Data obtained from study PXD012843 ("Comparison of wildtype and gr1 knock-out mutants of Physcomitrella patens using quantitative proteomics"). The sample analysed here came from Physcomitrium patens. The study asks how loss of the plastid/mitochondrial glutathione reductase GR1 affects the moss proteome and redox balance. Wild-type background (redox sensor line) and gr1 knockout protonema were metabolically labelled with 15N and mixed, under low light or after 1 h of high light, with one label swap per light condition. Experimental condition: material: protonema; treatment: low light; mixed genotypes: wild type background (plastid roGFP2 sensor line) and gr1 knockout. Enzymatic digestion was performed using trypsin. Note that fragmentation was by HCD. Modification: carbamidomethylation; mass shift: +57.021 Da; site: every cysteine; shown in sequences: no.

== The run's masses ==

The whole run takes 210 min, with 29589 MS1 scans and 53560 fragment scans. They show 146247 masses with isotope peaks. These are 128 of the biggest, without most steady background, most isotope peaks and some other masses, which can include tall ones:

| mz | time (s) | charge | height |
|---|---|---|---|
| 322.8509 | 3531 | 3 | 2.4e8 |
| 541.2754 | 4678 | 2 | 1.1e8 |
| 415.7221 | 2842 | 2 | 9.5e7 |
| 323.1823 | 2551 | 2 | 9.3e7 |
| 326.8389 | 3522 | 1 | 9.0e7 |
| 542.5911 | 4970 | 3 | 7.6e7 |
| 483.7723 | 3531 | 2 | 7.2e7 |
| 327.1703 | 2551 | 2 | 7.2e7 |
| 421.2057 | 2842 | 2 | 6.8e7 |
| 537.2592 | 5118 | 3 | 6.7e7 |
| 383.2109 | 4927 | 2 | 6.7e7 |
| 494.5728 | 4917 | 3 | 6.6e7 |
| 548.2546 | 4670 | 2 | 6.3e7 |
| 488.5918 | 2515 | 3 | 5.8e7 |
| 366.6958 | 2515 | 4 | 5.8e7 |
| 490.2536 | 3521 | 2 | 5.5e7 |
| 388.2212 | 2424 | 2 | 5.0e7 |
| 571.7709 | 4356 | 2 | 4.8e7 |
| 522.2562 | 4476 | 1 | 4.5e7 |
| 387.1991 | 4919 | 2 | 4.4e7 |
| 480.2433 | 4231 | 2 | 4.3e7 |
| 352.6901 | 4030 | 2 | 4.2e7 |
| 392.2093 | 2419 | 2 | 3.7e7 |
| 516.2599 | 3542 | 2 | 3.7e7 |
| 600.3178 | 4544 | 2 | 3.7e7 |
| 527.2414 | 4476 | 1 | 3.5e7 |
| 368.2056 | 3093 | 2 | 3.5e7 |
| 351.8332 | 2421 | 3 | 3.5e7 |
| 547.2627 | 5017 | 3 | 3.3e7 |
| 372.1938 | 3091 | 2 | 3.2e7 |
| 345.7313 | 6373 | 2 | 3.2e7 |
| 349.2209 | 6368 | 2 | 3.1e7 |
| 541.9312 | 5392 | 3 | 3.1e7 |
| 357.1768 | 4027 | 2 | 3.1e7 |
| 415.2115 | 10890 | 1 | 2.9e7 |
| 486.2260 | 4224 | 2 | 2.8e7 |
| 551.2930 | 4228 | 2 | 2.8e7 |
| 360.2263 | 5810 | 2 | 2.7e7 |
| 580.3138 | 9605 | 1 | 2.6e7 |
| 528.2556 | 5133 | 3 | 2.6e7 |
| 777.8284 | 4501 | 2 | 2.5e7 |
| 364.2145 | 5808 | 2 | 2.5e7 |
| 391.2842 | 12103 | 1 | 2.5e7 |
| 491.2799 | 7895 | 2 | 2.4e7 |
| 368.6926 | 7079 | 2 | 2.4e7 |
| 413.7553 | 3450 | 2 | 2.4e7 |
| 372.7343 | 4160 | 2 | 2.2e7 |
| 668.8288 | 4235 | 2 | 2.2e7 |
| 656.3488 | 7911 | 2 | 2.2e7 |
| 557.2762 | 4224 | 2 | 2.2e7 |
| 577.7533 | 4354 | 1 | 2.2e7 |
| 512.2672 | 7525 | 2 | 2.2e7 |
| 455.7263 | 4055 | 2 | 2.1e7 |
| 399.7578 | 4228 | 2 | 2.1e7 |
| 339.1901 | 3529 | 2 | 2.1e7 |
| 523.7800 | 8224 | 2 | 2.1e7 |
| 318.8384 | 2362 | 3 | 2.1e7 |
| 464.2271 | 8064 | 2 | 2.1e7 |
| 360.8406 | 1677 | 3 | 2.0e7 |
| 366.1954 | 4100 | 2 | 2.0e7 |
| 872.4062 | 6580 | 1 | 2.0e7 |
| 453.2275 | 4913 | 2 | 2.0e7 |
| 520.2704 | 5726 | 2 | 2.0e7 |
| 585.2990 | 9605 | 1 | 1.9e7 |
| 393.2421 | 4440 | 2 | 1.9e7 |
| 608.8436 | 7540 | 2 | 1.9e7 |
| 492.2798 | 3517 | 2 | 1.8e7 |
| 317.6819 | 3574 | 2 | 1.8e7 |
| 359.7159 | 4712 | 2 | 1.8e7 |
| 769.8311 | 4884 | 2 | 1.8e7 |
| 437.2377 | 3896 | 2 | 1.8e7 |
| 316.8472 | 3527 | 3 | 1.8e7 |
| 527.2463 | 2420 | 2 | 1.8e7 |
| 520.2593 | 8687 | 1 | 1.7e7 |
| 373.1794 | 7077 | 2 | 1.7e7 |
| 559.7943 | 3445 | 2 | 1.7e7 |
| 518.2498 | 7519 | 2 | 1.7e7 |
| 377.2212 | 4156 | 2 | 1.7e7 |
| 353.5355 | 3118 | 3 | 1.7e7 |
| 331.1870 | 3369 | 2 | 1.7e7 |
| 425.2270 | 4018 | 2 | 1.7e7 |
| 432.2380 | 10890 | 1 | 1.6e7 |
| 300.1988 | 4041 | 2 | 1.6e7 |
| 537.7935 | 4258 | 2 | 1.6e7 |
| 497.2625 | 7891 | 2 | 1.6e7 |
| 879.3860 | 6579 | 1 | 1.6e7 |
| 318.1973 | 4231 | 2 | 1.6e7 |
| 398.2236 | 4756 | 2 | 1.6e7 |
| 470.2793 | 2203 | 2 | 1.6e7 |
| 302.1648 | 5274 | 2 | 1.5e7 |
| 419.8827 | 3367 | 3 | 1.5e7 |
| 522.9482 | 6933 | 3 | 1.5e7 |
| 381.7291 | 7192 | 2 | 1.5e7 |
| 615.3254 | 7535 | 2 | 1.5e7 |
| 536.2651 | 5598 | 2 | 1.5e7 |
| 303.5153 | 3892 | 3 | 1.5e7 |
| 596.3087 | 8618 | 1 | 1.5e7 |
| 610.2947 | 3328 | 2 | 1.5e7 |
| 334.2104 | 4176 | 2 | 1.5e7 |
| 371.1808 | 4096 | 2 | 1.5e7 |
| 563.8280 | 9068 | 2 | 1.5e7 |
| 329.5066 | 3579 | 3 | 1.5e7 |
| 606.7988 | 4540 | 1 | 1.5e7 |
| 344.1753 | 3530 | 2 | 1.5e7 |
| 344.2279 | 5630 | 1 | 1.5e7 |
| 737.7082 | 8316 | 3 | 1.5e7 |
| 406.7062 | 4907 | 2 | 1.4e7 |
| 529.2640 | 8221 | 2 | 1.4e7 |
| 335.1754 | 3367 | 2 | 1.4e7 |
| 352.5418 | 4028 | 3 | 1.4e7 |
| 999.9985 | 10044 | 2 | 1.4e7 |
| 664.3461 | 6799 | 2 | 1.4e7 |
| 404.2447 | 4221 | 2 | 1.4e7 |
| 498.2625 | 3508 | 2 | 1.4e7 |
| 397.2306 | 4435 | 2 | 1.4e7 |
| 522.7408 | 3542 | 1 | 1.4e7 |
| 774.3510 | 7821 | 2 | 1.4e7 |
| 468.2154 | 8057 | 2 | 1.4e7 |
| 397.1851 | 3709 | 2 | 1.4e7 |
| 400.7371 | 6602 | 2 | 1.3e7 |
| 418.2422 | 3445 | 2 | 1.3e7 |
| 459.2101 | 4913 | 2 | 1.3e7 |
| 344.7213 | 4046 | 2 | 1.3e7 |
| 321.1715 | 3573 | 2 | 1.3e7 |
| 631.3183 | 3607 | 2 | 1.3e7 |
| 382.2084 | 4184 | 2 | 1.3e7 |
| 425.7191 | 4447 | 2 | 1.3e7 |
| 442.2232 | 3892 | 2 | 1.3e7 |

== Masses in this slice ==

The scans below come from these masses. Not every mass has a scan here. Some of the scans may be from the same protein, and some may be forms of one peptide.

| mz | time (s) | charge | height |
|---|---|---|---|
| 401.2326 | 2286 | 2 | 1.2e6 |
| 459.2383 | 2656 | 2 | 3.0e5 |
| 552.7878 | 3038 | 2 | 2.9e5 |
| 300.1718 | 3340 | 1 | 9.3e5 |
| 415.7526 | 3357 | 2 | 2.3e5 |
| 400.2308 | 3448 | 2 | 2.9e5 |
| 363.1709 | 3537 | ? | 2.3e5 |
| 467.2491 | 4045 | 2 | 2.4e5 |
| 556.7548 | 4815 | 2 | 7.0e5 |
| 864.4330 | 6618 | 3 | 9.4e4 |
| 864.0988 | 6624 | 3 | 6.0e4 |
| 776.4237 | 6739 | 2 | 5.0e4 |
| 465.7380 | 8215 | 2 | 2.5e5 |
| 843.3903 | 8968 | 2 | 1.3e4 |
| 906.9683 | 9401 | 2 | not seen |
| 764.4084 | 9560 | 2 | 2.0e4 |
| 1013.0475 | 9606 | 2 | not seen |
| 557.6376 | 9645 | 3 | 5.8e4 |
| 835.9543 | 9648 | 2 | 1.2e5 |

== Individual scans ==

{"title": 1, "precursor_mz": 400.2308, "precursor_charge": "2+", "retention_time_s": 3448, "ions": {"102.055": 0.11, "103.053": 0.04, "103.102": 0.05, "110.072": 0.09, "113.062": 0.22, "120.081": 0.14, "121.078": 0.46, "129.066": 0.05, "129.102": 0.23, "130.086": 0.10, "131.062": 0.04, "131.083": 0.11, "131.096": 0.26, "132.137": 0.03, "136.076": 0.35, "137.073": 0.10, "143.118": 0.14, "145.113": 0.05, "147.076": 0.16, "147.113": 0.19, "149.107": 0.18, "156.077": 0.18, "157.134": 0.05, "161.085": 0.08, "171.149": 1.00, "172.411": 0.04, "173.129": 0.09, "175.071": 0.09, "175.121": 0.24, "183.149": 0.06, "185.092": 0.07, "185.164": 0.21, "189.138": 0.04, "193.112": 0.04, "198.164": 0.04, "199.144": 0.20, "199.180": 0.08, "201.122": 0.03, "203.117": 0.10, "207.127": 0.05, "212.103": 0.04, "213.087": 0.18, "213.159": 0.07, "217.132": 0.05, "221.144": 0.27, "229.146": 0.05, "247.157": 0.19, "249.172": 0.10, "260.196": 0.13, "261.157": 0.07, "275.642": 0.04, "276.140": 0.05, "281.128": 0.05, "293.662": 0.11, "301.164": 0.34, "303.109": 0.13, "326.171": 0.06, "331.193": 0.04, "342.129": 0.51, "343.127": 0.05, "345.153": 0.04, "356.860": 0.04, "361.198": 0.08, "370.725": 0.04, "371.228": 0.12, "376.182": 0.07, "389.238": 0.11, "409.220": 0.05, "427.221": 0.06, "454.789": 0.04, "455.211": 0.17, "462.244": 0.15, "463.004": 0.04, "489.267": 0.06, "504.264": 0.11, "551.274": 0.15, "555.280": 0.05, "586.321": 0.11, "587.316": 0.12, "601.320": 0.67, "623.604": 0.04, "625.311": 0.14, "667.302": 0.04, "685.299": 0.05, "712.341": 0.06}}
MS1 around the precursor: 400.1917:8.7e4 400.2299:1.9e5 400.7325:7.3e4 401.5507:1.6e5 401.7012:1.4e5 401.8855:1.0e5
Call: VVPDEIK
Conf.: 85%
Could also be: something unlisted (15%)
Protein: Uncharacterized protein (LOC112277605, A0A7I4CTU3)
Marked peaks: imm. E (102.06) | y1-H2O+ (129.10) | y1-NH3+ (130.09) | y1+ (147.11) | a2+ (171.15) | b2+ (199.14) | y2+ (260.20) | y5++ (301.16) | int(PDE) (342.13) | y3-H2O+ (371.23) | y3+ (389.24) | int(PDEI) (455.21) | y4+ (504.26) | y5+ (601.32)

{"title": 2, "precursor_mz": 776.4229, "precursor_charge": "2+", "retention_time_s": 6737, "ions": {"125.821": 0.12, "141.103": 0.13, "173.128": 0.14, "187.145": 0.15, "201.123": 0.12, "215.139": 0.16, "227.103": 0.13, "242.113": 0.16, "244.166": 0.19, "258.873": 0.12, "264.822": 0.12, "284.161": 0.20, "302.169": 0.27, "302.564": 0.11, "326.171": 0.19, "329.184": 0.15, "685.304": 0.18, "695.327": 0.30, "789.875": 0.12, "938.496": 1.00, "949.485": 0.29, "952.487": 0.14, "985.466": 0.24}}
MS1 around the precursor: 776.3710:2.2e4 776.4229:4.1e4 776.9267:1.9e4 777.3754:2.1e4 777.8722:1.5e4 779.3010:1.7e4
Call: SITLAQPPSENAVPK
Conf.: 90%
Protein: Protein TIC 21, chloroplastic (LOC112284304, A0A2K1L923)
Marked peaks: a2+ (173.13) | int(IT-CO) (187.15) | b2+ (201.12) | int(IT) (215.14) | y2+ (244.17) | b3-H2O+ (284.16) | b3+ (302.17) | y9+ (938.50)

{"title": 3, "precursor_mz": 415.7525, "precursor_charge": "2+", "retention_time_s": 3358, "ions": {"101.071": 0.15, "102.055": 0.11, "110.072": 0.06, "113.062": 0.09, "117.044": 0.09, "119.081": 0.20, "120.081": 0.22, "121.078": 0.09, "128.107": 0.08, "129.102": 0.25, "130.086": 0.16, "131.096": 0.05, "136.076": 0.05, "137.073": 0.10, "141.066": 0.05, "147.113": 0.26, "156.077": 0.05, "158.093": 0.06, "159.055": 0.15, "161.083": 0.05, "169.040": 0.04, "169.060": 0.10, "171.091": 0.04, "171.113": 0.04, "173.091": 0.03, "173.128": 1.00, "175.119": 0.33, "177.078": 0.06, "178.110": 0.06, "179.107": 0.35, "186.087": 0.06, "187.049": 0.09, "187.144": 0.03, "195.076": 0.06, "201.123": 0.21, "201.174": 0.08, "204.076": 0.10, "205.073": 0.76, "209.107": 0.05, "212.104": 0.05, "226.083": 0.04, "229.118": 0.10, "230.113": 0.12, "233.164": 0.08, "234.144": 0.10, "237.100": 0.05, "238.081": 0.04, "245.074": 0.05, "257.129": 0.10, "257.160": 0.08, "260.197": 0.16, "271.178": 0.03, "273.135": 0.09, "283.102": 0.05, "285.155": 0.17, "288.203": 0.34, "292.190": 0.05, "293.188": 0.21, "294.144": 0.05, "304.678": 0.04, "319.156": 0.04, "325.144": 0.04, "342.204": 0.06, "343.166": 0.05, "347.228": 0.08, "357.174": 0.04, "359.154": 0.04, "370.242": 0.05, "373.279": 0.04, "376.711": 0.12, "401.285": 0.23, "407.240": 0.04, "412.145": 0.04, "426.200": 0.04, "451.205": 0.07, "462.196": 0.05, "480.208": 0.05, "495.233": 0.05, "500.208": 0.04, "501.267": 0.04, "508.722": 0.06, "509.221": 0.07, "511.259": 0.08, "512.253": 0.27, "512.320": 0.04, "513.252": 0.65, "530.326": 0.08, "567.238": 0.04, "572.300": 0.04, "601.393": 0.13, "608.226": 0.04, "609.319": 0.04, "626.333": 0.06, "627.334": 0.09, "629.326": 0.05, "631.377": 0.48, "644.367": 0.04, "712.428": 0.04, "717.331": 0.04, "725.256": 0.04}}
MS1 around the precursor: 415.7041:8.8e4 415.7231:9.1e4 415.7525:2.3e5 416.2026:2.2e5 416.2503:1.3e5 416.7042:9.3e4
Call: TQEVIIK
Conf.: 90%
Protein: Uncharacterized protein (LOC112282634, A0A2K1KKS0)
Marked peaks: imm. Q (101.07) | imm. E (102.06) | y1-H2O+ (129.10) | y1-NH3+ (130.09) | y1+ (147.11) | b2-H2O+ (212.10) | b2+ (230.11) | y2+ (260.20) | y5-H2O++ (292.19) | b3+ (359.15) | y3+ (373.28) | precursor-NH3++ (407.24) | y5+ (601.39) | y6-NH3+ (712.43)

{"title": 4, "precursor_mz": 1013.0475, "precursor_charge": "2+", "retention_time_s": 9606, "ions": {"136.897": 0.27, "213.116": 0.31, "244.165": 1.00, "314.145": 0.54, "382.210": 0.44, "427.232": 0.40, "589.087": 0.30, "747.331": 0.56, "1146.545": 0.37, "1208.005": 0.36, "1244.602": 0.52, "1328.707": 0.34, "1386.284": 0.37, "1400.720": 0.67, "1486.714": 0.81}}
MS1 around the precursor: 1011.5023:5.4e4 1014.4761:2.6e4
Call: AANGIVVGDSLDAGDVITIPK
Conf.: 60%
Could also be: something unlisted (40%)
Protein: LysM domain-containing protein (LOC112295277, A0A2K1J1Z0), if the peptide is right
Marked peaks: y2+ (244.17) | b4+ (314.15) | b5+ (427.23) | y14+ (1400.72)

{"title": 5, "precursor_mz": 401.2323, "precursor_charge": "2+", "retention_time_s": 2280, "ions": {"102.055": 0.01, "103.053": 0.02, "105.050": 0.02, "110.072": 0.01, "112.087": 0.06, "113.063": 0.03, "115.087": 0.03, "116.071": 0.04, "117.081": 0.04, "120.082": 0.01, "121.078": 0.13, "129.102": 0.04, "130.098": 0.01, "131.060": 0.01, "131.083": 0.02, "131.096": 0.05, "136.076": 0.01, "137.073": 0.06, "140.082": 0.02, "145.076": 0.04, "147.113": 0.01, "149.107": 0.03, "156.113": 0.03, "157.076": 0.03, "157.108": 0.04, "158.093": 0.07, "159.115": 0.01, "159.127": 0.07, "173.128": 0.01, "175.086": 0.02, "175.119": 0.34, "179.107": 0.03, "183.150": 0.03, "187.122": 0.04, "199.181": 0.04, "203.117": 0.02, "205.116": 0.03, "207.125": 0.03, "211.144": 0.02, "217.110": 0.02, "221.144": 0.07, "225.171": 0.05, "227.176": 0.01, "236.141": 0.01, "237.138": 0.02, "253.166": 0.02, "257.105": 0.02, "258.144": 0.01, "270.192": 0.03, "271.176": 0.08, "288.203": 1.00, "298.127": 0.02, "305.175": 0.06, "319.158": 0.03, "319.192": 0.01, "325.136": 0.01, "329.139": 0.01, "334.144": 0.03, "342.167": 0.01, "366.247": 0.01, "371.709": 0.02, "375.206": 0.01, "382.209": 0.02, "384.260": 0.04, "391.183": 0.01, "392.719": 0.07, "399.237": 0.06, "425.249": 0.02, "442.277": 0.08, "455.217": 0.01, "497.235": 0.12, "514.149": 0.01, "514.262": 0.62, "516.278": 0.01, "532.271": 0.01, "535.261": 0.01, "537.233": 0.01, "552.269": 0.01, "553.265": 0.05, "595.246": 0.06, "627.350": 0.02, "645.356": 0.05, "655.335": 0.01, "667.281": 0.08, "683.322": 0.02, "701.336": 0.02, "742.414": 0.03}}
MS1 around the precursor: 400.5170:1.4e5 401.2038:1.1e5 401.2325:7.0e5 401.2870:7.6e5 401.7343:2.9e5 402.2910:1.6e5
Call: KQAADLR
Conf.: 60%
Could also be: something unlisted (40%)
Protein: Uncharacterized protein (LOC112278256, A0A2K1IAZ5), if the peptide is right
Marked peaks: imm. R-NH3 (112.09) | y1-H2O+ (157.11) | y1-NH3+ (158.09) | y1+ (175.12) | y2-H2O+ (270.19) | y2-NH3+ (271.18) | y2+ (288.20) | b6-H2O++ (305.18) | b4-NH3+ (382.21) | precursor-NH3++ (392.72) | b4+ (399.24) | b5-NH3+ (497.24) | b5+ (514.26) | b6+ (627.35)

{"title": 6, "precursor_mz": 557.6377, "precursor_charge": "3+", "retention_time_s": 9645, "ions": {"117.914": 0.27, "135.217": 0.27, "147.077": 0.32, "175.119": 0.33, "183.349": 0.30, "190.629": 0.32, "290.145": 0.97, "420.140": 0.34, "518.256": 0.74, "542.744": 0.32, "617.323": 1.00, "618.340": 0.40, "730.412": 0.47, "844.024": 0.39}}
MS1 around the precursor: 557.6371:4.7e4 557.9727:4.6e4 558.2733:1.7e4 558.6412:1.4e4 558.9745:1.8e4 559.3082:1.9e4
Call: EILSQAEGLIVIDDR
Conf.: 90%
Protein: aspartate-semialdehyde dehydrogenase (LOC112282327, A0A7I3ZHY3)
Marked peaks: y1+ (175.12) | y2+ (290.15) | y4+ (518.26) | y5+ (617.32) | y6+ (730.41)

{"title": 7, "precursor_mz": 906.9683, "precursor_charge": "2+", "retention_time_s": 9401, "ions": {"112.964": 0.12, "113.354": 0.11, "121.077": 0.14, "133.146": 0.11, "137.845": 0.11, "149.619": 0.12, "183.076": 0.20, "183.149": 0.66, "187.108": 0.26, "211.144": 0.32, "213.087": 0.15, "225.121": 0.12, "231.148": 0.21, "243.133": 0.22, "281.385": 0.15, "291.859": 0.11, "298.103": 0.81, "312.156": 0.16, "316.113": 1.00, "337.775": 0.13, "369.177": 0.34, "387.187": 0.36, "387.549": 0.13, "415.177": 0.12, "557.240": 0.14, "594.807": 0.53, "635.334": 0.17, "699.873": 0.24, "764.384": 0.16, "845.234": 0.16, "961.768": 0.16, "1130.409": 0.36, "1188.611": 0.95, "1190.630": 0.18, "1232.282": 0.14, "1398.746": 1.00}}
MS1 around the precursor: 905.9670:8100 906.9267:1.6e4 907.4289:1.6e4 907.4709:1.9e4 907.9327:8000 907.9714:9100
Call: EADVPLPDVIESGISSGK
Conf.: 90%
Protein: Acetolactate synthase (LOC112287673, A0A2K1K012)
Marked peaks: b2-H2O+ (183.08) | int(PL-CO) (183.15) | y2-NH3+ (187.11) | int(PL) (211.14) | int(PD) (213.09) | int(IE-H2O) (225.12) | int(IE) (243.13) | b3-H2O+ (298.10) | int(DVP) (312.16) | b3+ (316.11) | a4+ (387.19) | b4+ (415.18) | y12++ (594.81) | y7+ (635.33) | y14++ (699.87) | y8+ (764.38) | y12+ (1188.61) | y14+ (1398.75)

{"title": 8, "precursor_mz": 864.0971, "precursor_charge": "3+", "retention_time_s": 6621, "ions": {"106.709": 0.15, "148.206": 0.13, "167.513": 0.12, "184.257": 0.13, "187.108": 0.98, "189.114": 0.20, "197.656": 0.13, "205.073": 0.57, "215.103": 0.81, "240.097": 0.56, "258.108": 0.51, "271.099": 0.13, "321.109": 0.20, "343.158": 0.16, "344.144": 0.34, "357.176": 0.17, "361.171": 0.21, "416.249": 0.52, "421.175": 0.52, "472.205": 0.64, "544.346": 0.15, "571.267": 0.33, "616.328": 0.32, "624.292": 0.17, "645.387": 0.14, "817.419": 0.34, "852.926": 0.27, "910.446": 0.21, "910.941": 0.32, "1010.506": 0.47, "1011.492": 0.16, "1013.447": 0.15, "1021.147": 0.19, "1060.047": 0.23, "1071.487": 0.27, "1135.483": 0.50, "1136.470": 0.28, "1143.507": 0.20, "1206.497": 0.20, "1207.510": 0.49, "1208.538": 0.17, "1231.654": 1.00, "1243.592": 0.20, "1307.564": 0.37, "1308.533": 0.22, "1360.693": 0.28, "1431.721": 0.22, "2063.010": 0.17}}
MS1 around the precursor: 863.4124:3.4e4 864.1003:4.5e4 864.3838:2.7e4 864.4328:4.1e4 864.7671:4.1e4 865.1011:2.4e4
Call: DVEQVSLDATTAEPTDTTATKPATK
Conf.: 99%
Protein: RRM domain-containing protein (LOC112272820, A0A2K1IXY0)
Marked peaks: a2+ (187.11) | b2+ (215.10) | int(EQ-H2O) (240.10) | int(EQ) (258.11) | b3+ (344.14) | int(VEQ) (357.18) | y4+ (416.25) | b4+ (472.21) | y5+ (544.35) | b5+ (571.27) | y12++ (616.33) | y6+ (645.39) | y16++ (817.42) | y17++ (852.93) | y18++ (910.45) | y18++ iso1 (910.94) | y20++ (1010.51) | y21++ (1060.05) | y12+ (1231.65) | y13+ (1360.69) | y14+ (1431.72)

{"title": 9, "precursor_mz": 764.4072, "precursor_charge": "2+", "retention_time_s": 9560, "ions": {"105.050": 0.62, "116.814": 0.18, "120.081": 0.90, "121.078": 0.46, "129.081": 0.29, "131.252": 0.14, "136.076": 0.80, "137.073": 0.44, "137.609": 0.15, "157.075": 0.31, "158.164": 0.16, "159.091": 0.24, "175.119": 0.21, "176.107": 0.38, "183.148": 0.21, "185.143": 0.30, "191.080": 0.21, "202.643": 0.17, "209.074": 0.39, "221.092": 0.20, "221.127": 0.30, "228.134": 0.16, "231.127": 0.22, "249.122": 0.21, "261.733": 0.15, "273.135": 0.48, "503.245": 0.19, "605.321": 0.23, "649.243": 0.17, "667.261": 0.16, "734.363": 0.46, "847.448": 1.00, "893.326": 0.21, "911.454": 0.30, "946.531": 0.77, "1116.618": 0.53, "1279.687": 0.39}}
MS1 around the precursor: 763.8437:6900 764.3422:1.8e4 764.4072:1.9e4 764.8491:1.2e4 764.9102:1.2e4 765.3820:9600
Call: FTYGLVLEEVTTR
Conf.: 99%
Protein: Uncharacterized protein (LOC112282634, A0A2K1KKS0)
Marked peaks: imm. F (120.08) | imm. Y (136.08) | y1+ (175.12) | int(YG) (221.09) | a2+ (221.13) | b2+ (249.12) | y5+ (605.32) | y6+ (734.36) | y7+ (847.45) | y10+ (1116.62) | y11+ (1279.69)

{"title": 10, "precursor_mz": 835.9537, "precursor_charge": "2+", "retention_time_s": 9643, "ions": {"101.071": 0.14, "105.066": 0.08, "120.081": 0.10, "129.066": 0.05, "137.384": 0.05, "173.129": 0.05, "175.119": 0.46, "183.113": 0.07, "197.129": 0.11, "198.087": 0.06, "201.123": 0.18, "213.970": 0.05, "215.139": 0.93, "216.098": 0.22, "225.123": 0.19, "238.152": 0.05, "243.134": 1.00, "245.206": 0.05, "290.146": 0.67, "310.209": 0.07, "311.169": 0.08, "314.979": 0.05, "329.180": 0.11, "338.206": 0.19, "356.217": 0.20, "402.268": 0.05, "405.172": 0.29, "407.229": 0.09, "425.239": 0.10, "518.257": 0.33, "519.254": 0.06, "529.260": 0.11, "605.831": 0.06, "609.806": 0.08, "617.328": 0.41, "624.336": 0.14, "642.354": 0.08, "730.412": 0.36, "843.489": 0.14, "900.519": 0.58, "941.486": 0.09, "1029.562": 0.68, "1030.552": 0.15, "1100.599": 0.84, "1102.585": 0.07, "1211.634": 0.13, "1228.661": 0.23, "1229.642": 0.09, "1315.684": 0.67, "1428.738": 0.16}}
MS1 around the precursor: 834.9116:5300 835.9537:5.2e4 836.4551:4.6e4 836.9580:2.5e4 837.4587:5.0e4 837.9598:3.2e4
Same neutral mass as scan 6, at another charge and at about the same time. The peaks in common include that scan's y1+, y2+, y4+, y5+ and y6+.
Call: EILSQAEGLIVIDDR
Conf.: 99%
Protein: aspartate-semialdehyde dehydrogenase (LOC112282327, A0A7I3ZHY3)
Marked peaks: imm. Q (101.07) | int(LS-CO) (173.13) | y1+ (175.12) | int(LS-H2O) (183.11) | int(SQ-H2O) (198.09) | int(LS) (201.12) | a2+ (215.14) | int(SQ) (216.10) | b2-H2O+ (225.12) | b2+ (243.13) | y2+ (290.15) | int(LSQ-H2O) (311.17) | int(LSQ) (329.18) | b3-H2O+ (338.21) | b3+ (356.22) | y3+ (405.17) | b4-H2O+ (425.24) | y4+ (518.26) | y11-H2O++ (605.83) | y5+ (617.33) | b6-H2O+ (624.34) | b6+ (642.35) | y6+ (730.41) | y7+ (843.49) | y8+ (900.52) | b9+ (941.49) | y9+ (1029.56) | y10+ (1100.60) | y11-NH3+ (1211.63) | y11+ (1228.66) | y12+ (1315.68)

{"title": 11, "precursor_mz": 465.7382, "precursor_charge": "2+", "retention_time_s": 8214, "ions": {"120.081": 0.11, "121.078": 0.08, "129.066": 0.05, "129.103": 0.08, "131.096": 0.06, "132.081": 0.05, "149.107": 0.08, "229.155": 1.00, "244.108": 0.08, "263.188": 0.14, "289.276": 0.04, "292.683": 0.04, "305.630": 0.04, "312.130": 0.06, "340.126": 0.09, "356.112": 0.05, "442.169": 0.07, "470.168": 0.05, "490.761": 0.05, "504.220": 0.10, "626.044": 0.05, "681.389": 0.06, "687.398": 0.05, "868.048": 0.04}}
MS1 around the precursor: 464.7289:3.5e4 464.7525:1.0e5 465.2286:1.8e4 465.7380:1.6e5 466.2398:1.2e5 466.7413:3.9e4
Call: AGNNFPTPL
Conf.: 65%
Could also be: something unlisted (35%)
Protein: aspartate-semialdehyde dehydrogenase (LOC112282327, A0A7I3ZHY3), if the peptide is right
Marked peaks: imm. F (120.08) | b2+ (129.07) | y2+ (229.16) | b4-NH3+ (340.13) | b5+ (504.22)

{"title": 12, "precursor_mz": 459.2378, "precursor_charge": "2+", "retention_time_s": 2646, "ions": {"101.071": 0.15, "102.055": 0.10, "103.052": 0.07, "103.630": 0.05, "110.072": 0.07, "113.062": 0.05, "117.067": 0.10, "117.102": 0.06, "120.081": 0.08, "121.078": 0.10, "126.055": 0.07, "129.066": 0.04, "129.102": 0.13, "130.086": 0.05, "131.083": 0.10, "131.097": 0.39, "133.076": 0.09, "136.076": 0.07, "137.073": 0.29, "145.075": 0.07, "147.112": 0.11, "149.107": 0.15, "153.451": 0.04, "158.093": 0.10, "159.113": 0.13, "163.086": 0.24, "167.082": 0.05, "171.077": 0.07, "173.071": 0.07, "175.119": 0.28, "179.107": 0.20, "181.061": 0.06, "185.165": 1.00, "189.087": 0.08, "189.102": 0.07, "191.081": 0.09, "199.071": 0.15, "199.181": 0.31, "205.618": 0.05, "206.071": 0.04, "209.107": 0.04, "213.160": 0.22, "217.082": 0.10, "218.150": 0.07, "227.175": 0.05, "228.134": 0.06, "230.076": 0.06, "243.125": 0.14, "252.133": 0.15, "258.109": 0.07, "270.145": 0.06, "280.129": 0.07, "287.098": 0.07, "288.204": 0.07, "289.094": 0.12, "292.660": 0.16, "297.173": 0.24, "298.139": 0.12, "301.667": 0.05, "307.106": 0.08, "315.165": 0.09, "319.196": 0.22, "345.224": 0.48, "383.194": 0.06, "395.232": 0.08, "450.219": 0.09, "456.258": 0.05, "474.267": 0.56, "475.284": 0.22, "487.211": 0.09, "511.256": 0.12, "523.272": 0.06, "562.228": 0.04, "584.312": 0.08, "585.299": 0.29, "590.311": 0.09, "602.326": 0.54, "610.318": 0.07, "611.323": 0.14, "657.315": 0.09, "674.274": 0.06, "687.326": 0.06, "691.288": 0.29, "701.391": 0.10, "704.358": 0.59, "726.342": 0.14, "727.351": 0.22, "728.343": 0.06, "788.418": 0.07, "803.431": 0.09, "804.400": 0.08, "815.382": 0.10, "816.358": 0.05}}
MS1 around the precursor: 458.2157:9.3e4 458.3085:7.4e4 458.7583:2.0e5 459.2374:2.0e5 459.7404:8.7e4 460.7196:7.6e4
Call: ESVQEGIR
Conf.: 99%
Protein: LysM domain-containing protein (LOC112295277, A0A2K1J1Z0)
Marked peaks: imm. Q (101.07) | a1+ (102.06) | y1-NH3+ (158.09) | y1+ (175.12) | a2+ (189.09) | b2-H2O+ (199.07) | b2+ (217.08) | y2+ (288.20) | y5-H2O++ (292.66) | b3-H2O+ (298.14) | y5++ (301.67) | int(SVQ) (315.17) | y3+ (345.22) | y4-H2O+ (456.26) | y4+ (474.27) | y5-H2O+ (584.31) | y5-NH3+ (585.30) | y5+ (602.33) | y6+ (701.39) | y7+ (788.42)

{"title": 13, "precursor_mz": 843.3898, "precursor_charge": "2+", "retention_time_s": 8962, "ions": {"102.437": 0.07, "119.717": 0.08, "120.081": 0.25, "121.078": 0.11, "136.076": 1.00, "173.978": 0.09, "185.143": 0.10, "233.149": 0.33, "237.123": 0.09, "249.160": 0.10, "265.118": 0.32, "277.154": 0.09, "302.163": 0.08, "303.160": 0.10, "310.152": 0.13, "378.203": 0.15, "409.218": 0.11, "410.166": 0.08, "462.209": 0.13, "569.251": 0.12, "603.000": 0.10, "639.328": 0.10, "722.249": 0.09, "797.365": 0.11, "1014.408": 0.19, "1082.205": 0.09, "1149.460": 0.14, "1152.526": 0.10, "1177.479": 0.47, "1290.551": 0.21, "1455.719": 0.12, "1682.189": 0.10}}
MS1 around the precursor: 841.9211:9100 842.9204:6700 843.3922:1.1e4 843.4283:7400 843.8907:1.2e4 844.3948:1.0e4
Call: ATHVCLDCGYIYTL
Conf.: 99%
Protein: Rubredoxin-like domain-containing protein (LOC112287366, A0A2K1JZ67)
Marked peaks: imm. Y (136.08) | y2+ (233.15) | int(YT-CO) (237.12) | int(YI-CO) (249.16) | int(YT) (265.12) | int(YI) (277.15) | b3+ (310.15) | y3-H2O+ (378.20) | b4+ (409.22) | b5+ (569.25) | b7+ (797.37) | b9+ (1014.41) | b10+ (1177.48) | b11+ (1290.55)

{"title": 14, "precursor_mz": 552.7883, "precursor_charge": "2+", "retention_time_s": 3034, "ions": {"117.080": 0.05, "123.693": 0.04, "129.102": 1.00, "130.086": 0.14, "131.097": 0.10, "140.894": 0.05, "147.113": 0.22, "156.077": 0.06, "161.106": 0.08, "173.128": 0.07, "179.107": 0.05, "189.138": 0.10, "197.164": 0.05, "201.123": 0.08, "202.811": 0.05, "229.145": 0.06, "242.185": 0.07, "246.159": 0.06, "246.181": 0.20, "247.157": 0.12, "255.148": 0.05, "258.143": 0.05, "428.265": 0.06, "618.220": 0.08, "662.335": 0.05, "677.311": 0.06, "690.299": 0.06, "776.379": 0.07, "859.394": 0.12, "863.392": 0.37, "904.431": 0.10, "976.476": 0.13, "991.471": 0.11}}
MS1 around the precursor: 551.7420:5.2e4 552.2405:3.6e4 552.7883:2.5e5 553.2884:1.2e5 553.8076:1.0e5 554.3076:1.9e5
Call: KIWSDNDVK
Conf.: 99%
Protein: aspartate-semialdehyde dehydrogenase (LOC112282327, A0A7I3ZHY3)
Marked peaks: y1-H2O+ (129.10) | y1-NH3+ (130.09) | y1+ (147.11) | b2+ (242.19) | y2+ (246.18) | b3+ (428.27) | y6+ (677.31) | b7+ (859.39) | y7+ (863.39) | y8+ (976.48)

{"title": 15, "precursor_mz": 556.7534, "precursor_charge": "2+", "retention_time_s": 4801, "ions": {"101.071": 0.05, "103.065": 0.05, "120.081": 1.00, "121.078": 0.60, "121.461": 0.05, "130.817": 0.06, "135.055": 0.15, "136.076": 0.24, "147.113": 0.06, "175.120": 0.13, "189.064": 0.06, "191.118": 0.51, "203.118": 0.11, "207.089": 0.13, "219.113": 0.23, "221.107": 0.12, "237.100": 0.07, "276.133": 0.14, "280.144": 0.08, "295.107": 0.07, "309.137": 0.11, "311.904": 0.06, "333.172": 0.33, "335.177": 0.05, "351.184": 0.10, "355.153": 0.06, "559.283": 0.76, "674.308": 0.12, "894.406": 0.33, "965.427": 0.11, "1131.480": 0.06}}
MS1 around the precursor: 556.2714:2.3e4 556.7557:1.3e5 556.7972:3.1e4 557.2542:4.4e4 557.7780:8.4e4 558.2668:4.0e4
Call: FAGYDPETGR
Conf.: 99%
Protein: Rubredoxin-like domain-containing protein (LOC112287366, A0A2K1JZ67)
Marked peaks: imm. F (120.08) | imm. Y (136.08) | y1+ (175.12) | a2+ (191.12) | b2+ (219.11) | b3+ (276.13) | y5++ (280.14) | y5+ (559.28) | y6+ (674.31) | y8+ (894.41) | y9+ (965.43)

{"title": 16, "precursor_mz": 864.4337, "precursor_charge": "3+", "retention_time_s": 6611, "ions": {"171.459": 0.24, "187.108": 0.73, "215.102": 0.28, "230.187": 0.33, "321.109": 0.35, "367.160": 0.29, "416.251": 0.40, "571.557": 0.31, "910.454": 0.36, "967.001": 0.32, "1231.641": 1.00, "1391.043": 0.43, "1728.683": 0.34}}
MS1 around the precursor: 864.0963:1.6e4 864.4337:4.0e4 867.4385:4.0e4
Call: DVEQVSLDATTAEPTDTTATKPATK via the M+1 peak
Conf.: 60%
Could also be: something unlisted (40%)
Protein: RRM domain-containing protein (LOC112272820, A0A2K1IXY0), if the peptide is right
Marked peaks: a2+ (187.11) | b2+ (215.10) | y4+ (416.25) | y18++ (910.45) | y19++ (967.00) | y12+ (1231.64)

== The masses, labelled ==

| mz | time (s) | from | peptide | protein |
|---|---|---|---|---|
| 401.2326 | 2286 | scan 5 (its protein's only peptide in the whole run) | KQAADLR (uncertain) | Uncharacterized protein (A0A2K1IAZ5), if the peptide is right (rests on one peptide) |
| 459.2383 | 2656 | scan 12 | ESVQEGIR | LysM domain-containing protein (A0A2K1J1Z0) |
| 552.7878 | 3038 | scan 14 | KIWSDNDVK | aspartate-semialdehyde dehydrogenase (A0A7I3ZHY3) |
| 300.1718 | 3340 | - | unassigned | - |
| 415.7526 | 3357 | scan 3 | TQEVIIK | Uncharacterized protein (A0A2K1KKS0) |
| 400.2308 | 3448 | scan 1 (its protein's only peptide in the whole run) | VVPDEIK | Uncharacterized protein (A0A7I4CTU3) (rests on one peptide) |
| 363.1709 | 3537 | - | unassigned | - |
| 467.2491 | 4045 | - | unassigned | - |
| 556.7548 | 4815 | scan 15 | FAGYDPETGR | Rubredoxin-like domain-containing protein (A0A2K1JZ67) |
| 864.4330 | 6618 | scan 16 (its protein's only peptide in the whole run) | DVEQVSLDATTAEPTDTTATKPATK via the M+1 peak (uncertain) | RRM domain-containing protein (A0A2K1IXY0), if the peptide is right (rests on one peptide) |
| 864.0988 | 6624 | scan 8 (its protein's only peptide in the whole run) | DVEQVSLDATTAEPTDTTATKPATK | RRM domain-containing protein (A0A2K1IXY0) (rests on one peptide) |
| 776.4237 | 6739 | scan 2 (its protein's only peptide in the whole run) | SITLAQPPSENAVPK | Protein TIC 21, chloroplastic (A0A2K1L923) (rests on one peptide) |
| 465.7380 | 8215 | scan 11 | AGNNFPTPL (uncertain) | aspartate-semialdehyde dehydrogenase (A0A7I3ZHY3), if the peptide is right |
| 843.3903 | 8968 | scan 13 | ATHVCLDCGYIYTL | Rubredoxin-like domain-containing protein (A0A2K1JZ67) |
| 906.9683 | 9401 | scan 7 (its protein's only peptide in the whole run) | EADVPLPDVIESGISSGK | Acetolactate synthase (A0A2K1K012) (rests on one peptide) |
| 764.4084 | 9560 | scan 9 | FTYGLVLEEVTTR | Uncharacterized protein (A0A2K1KKS0) |
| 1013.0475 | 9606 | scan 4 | AANGIVVGDSLDAGDVITIPK (uncertain) | LysM domain-containing protein (A0A2K1J1Z0), if the peptide is right |
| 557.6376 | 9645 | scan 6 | EILSQAEGLIVIDDR | aspartate-semialdehyde dehydrogenase (A0A7I3ZHY3) |
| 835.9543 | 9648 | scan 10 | EILSQAEGLIVIDDR | aspartate-semialdehyde dehydrogenase (A0A7I3ZHY3) |

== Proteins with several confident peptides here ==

- Scans 3 and 9: 2 peptides of Uncharacterized protein (LOC112282634, A0A2K1KKS0). These scans cover residues 407-413 and 601-613 of its 840 residues.
- Scans 6, 10 and 14: 2 peptides of aspartate-semialdehyde dehydrogenase (LOC112282327, A0A7I3ZHY3). These scans cover residues 301-309 and 342-356 of its 415 residues. Scan 11 may belong here too.
- Scans 13 and 15: 2 peptides of Rubredoxin-like domain-containing protein (LOC112287366, A0A2K1JZ67). These scans cover residues 198-211 and 234-243 of its 274 residues.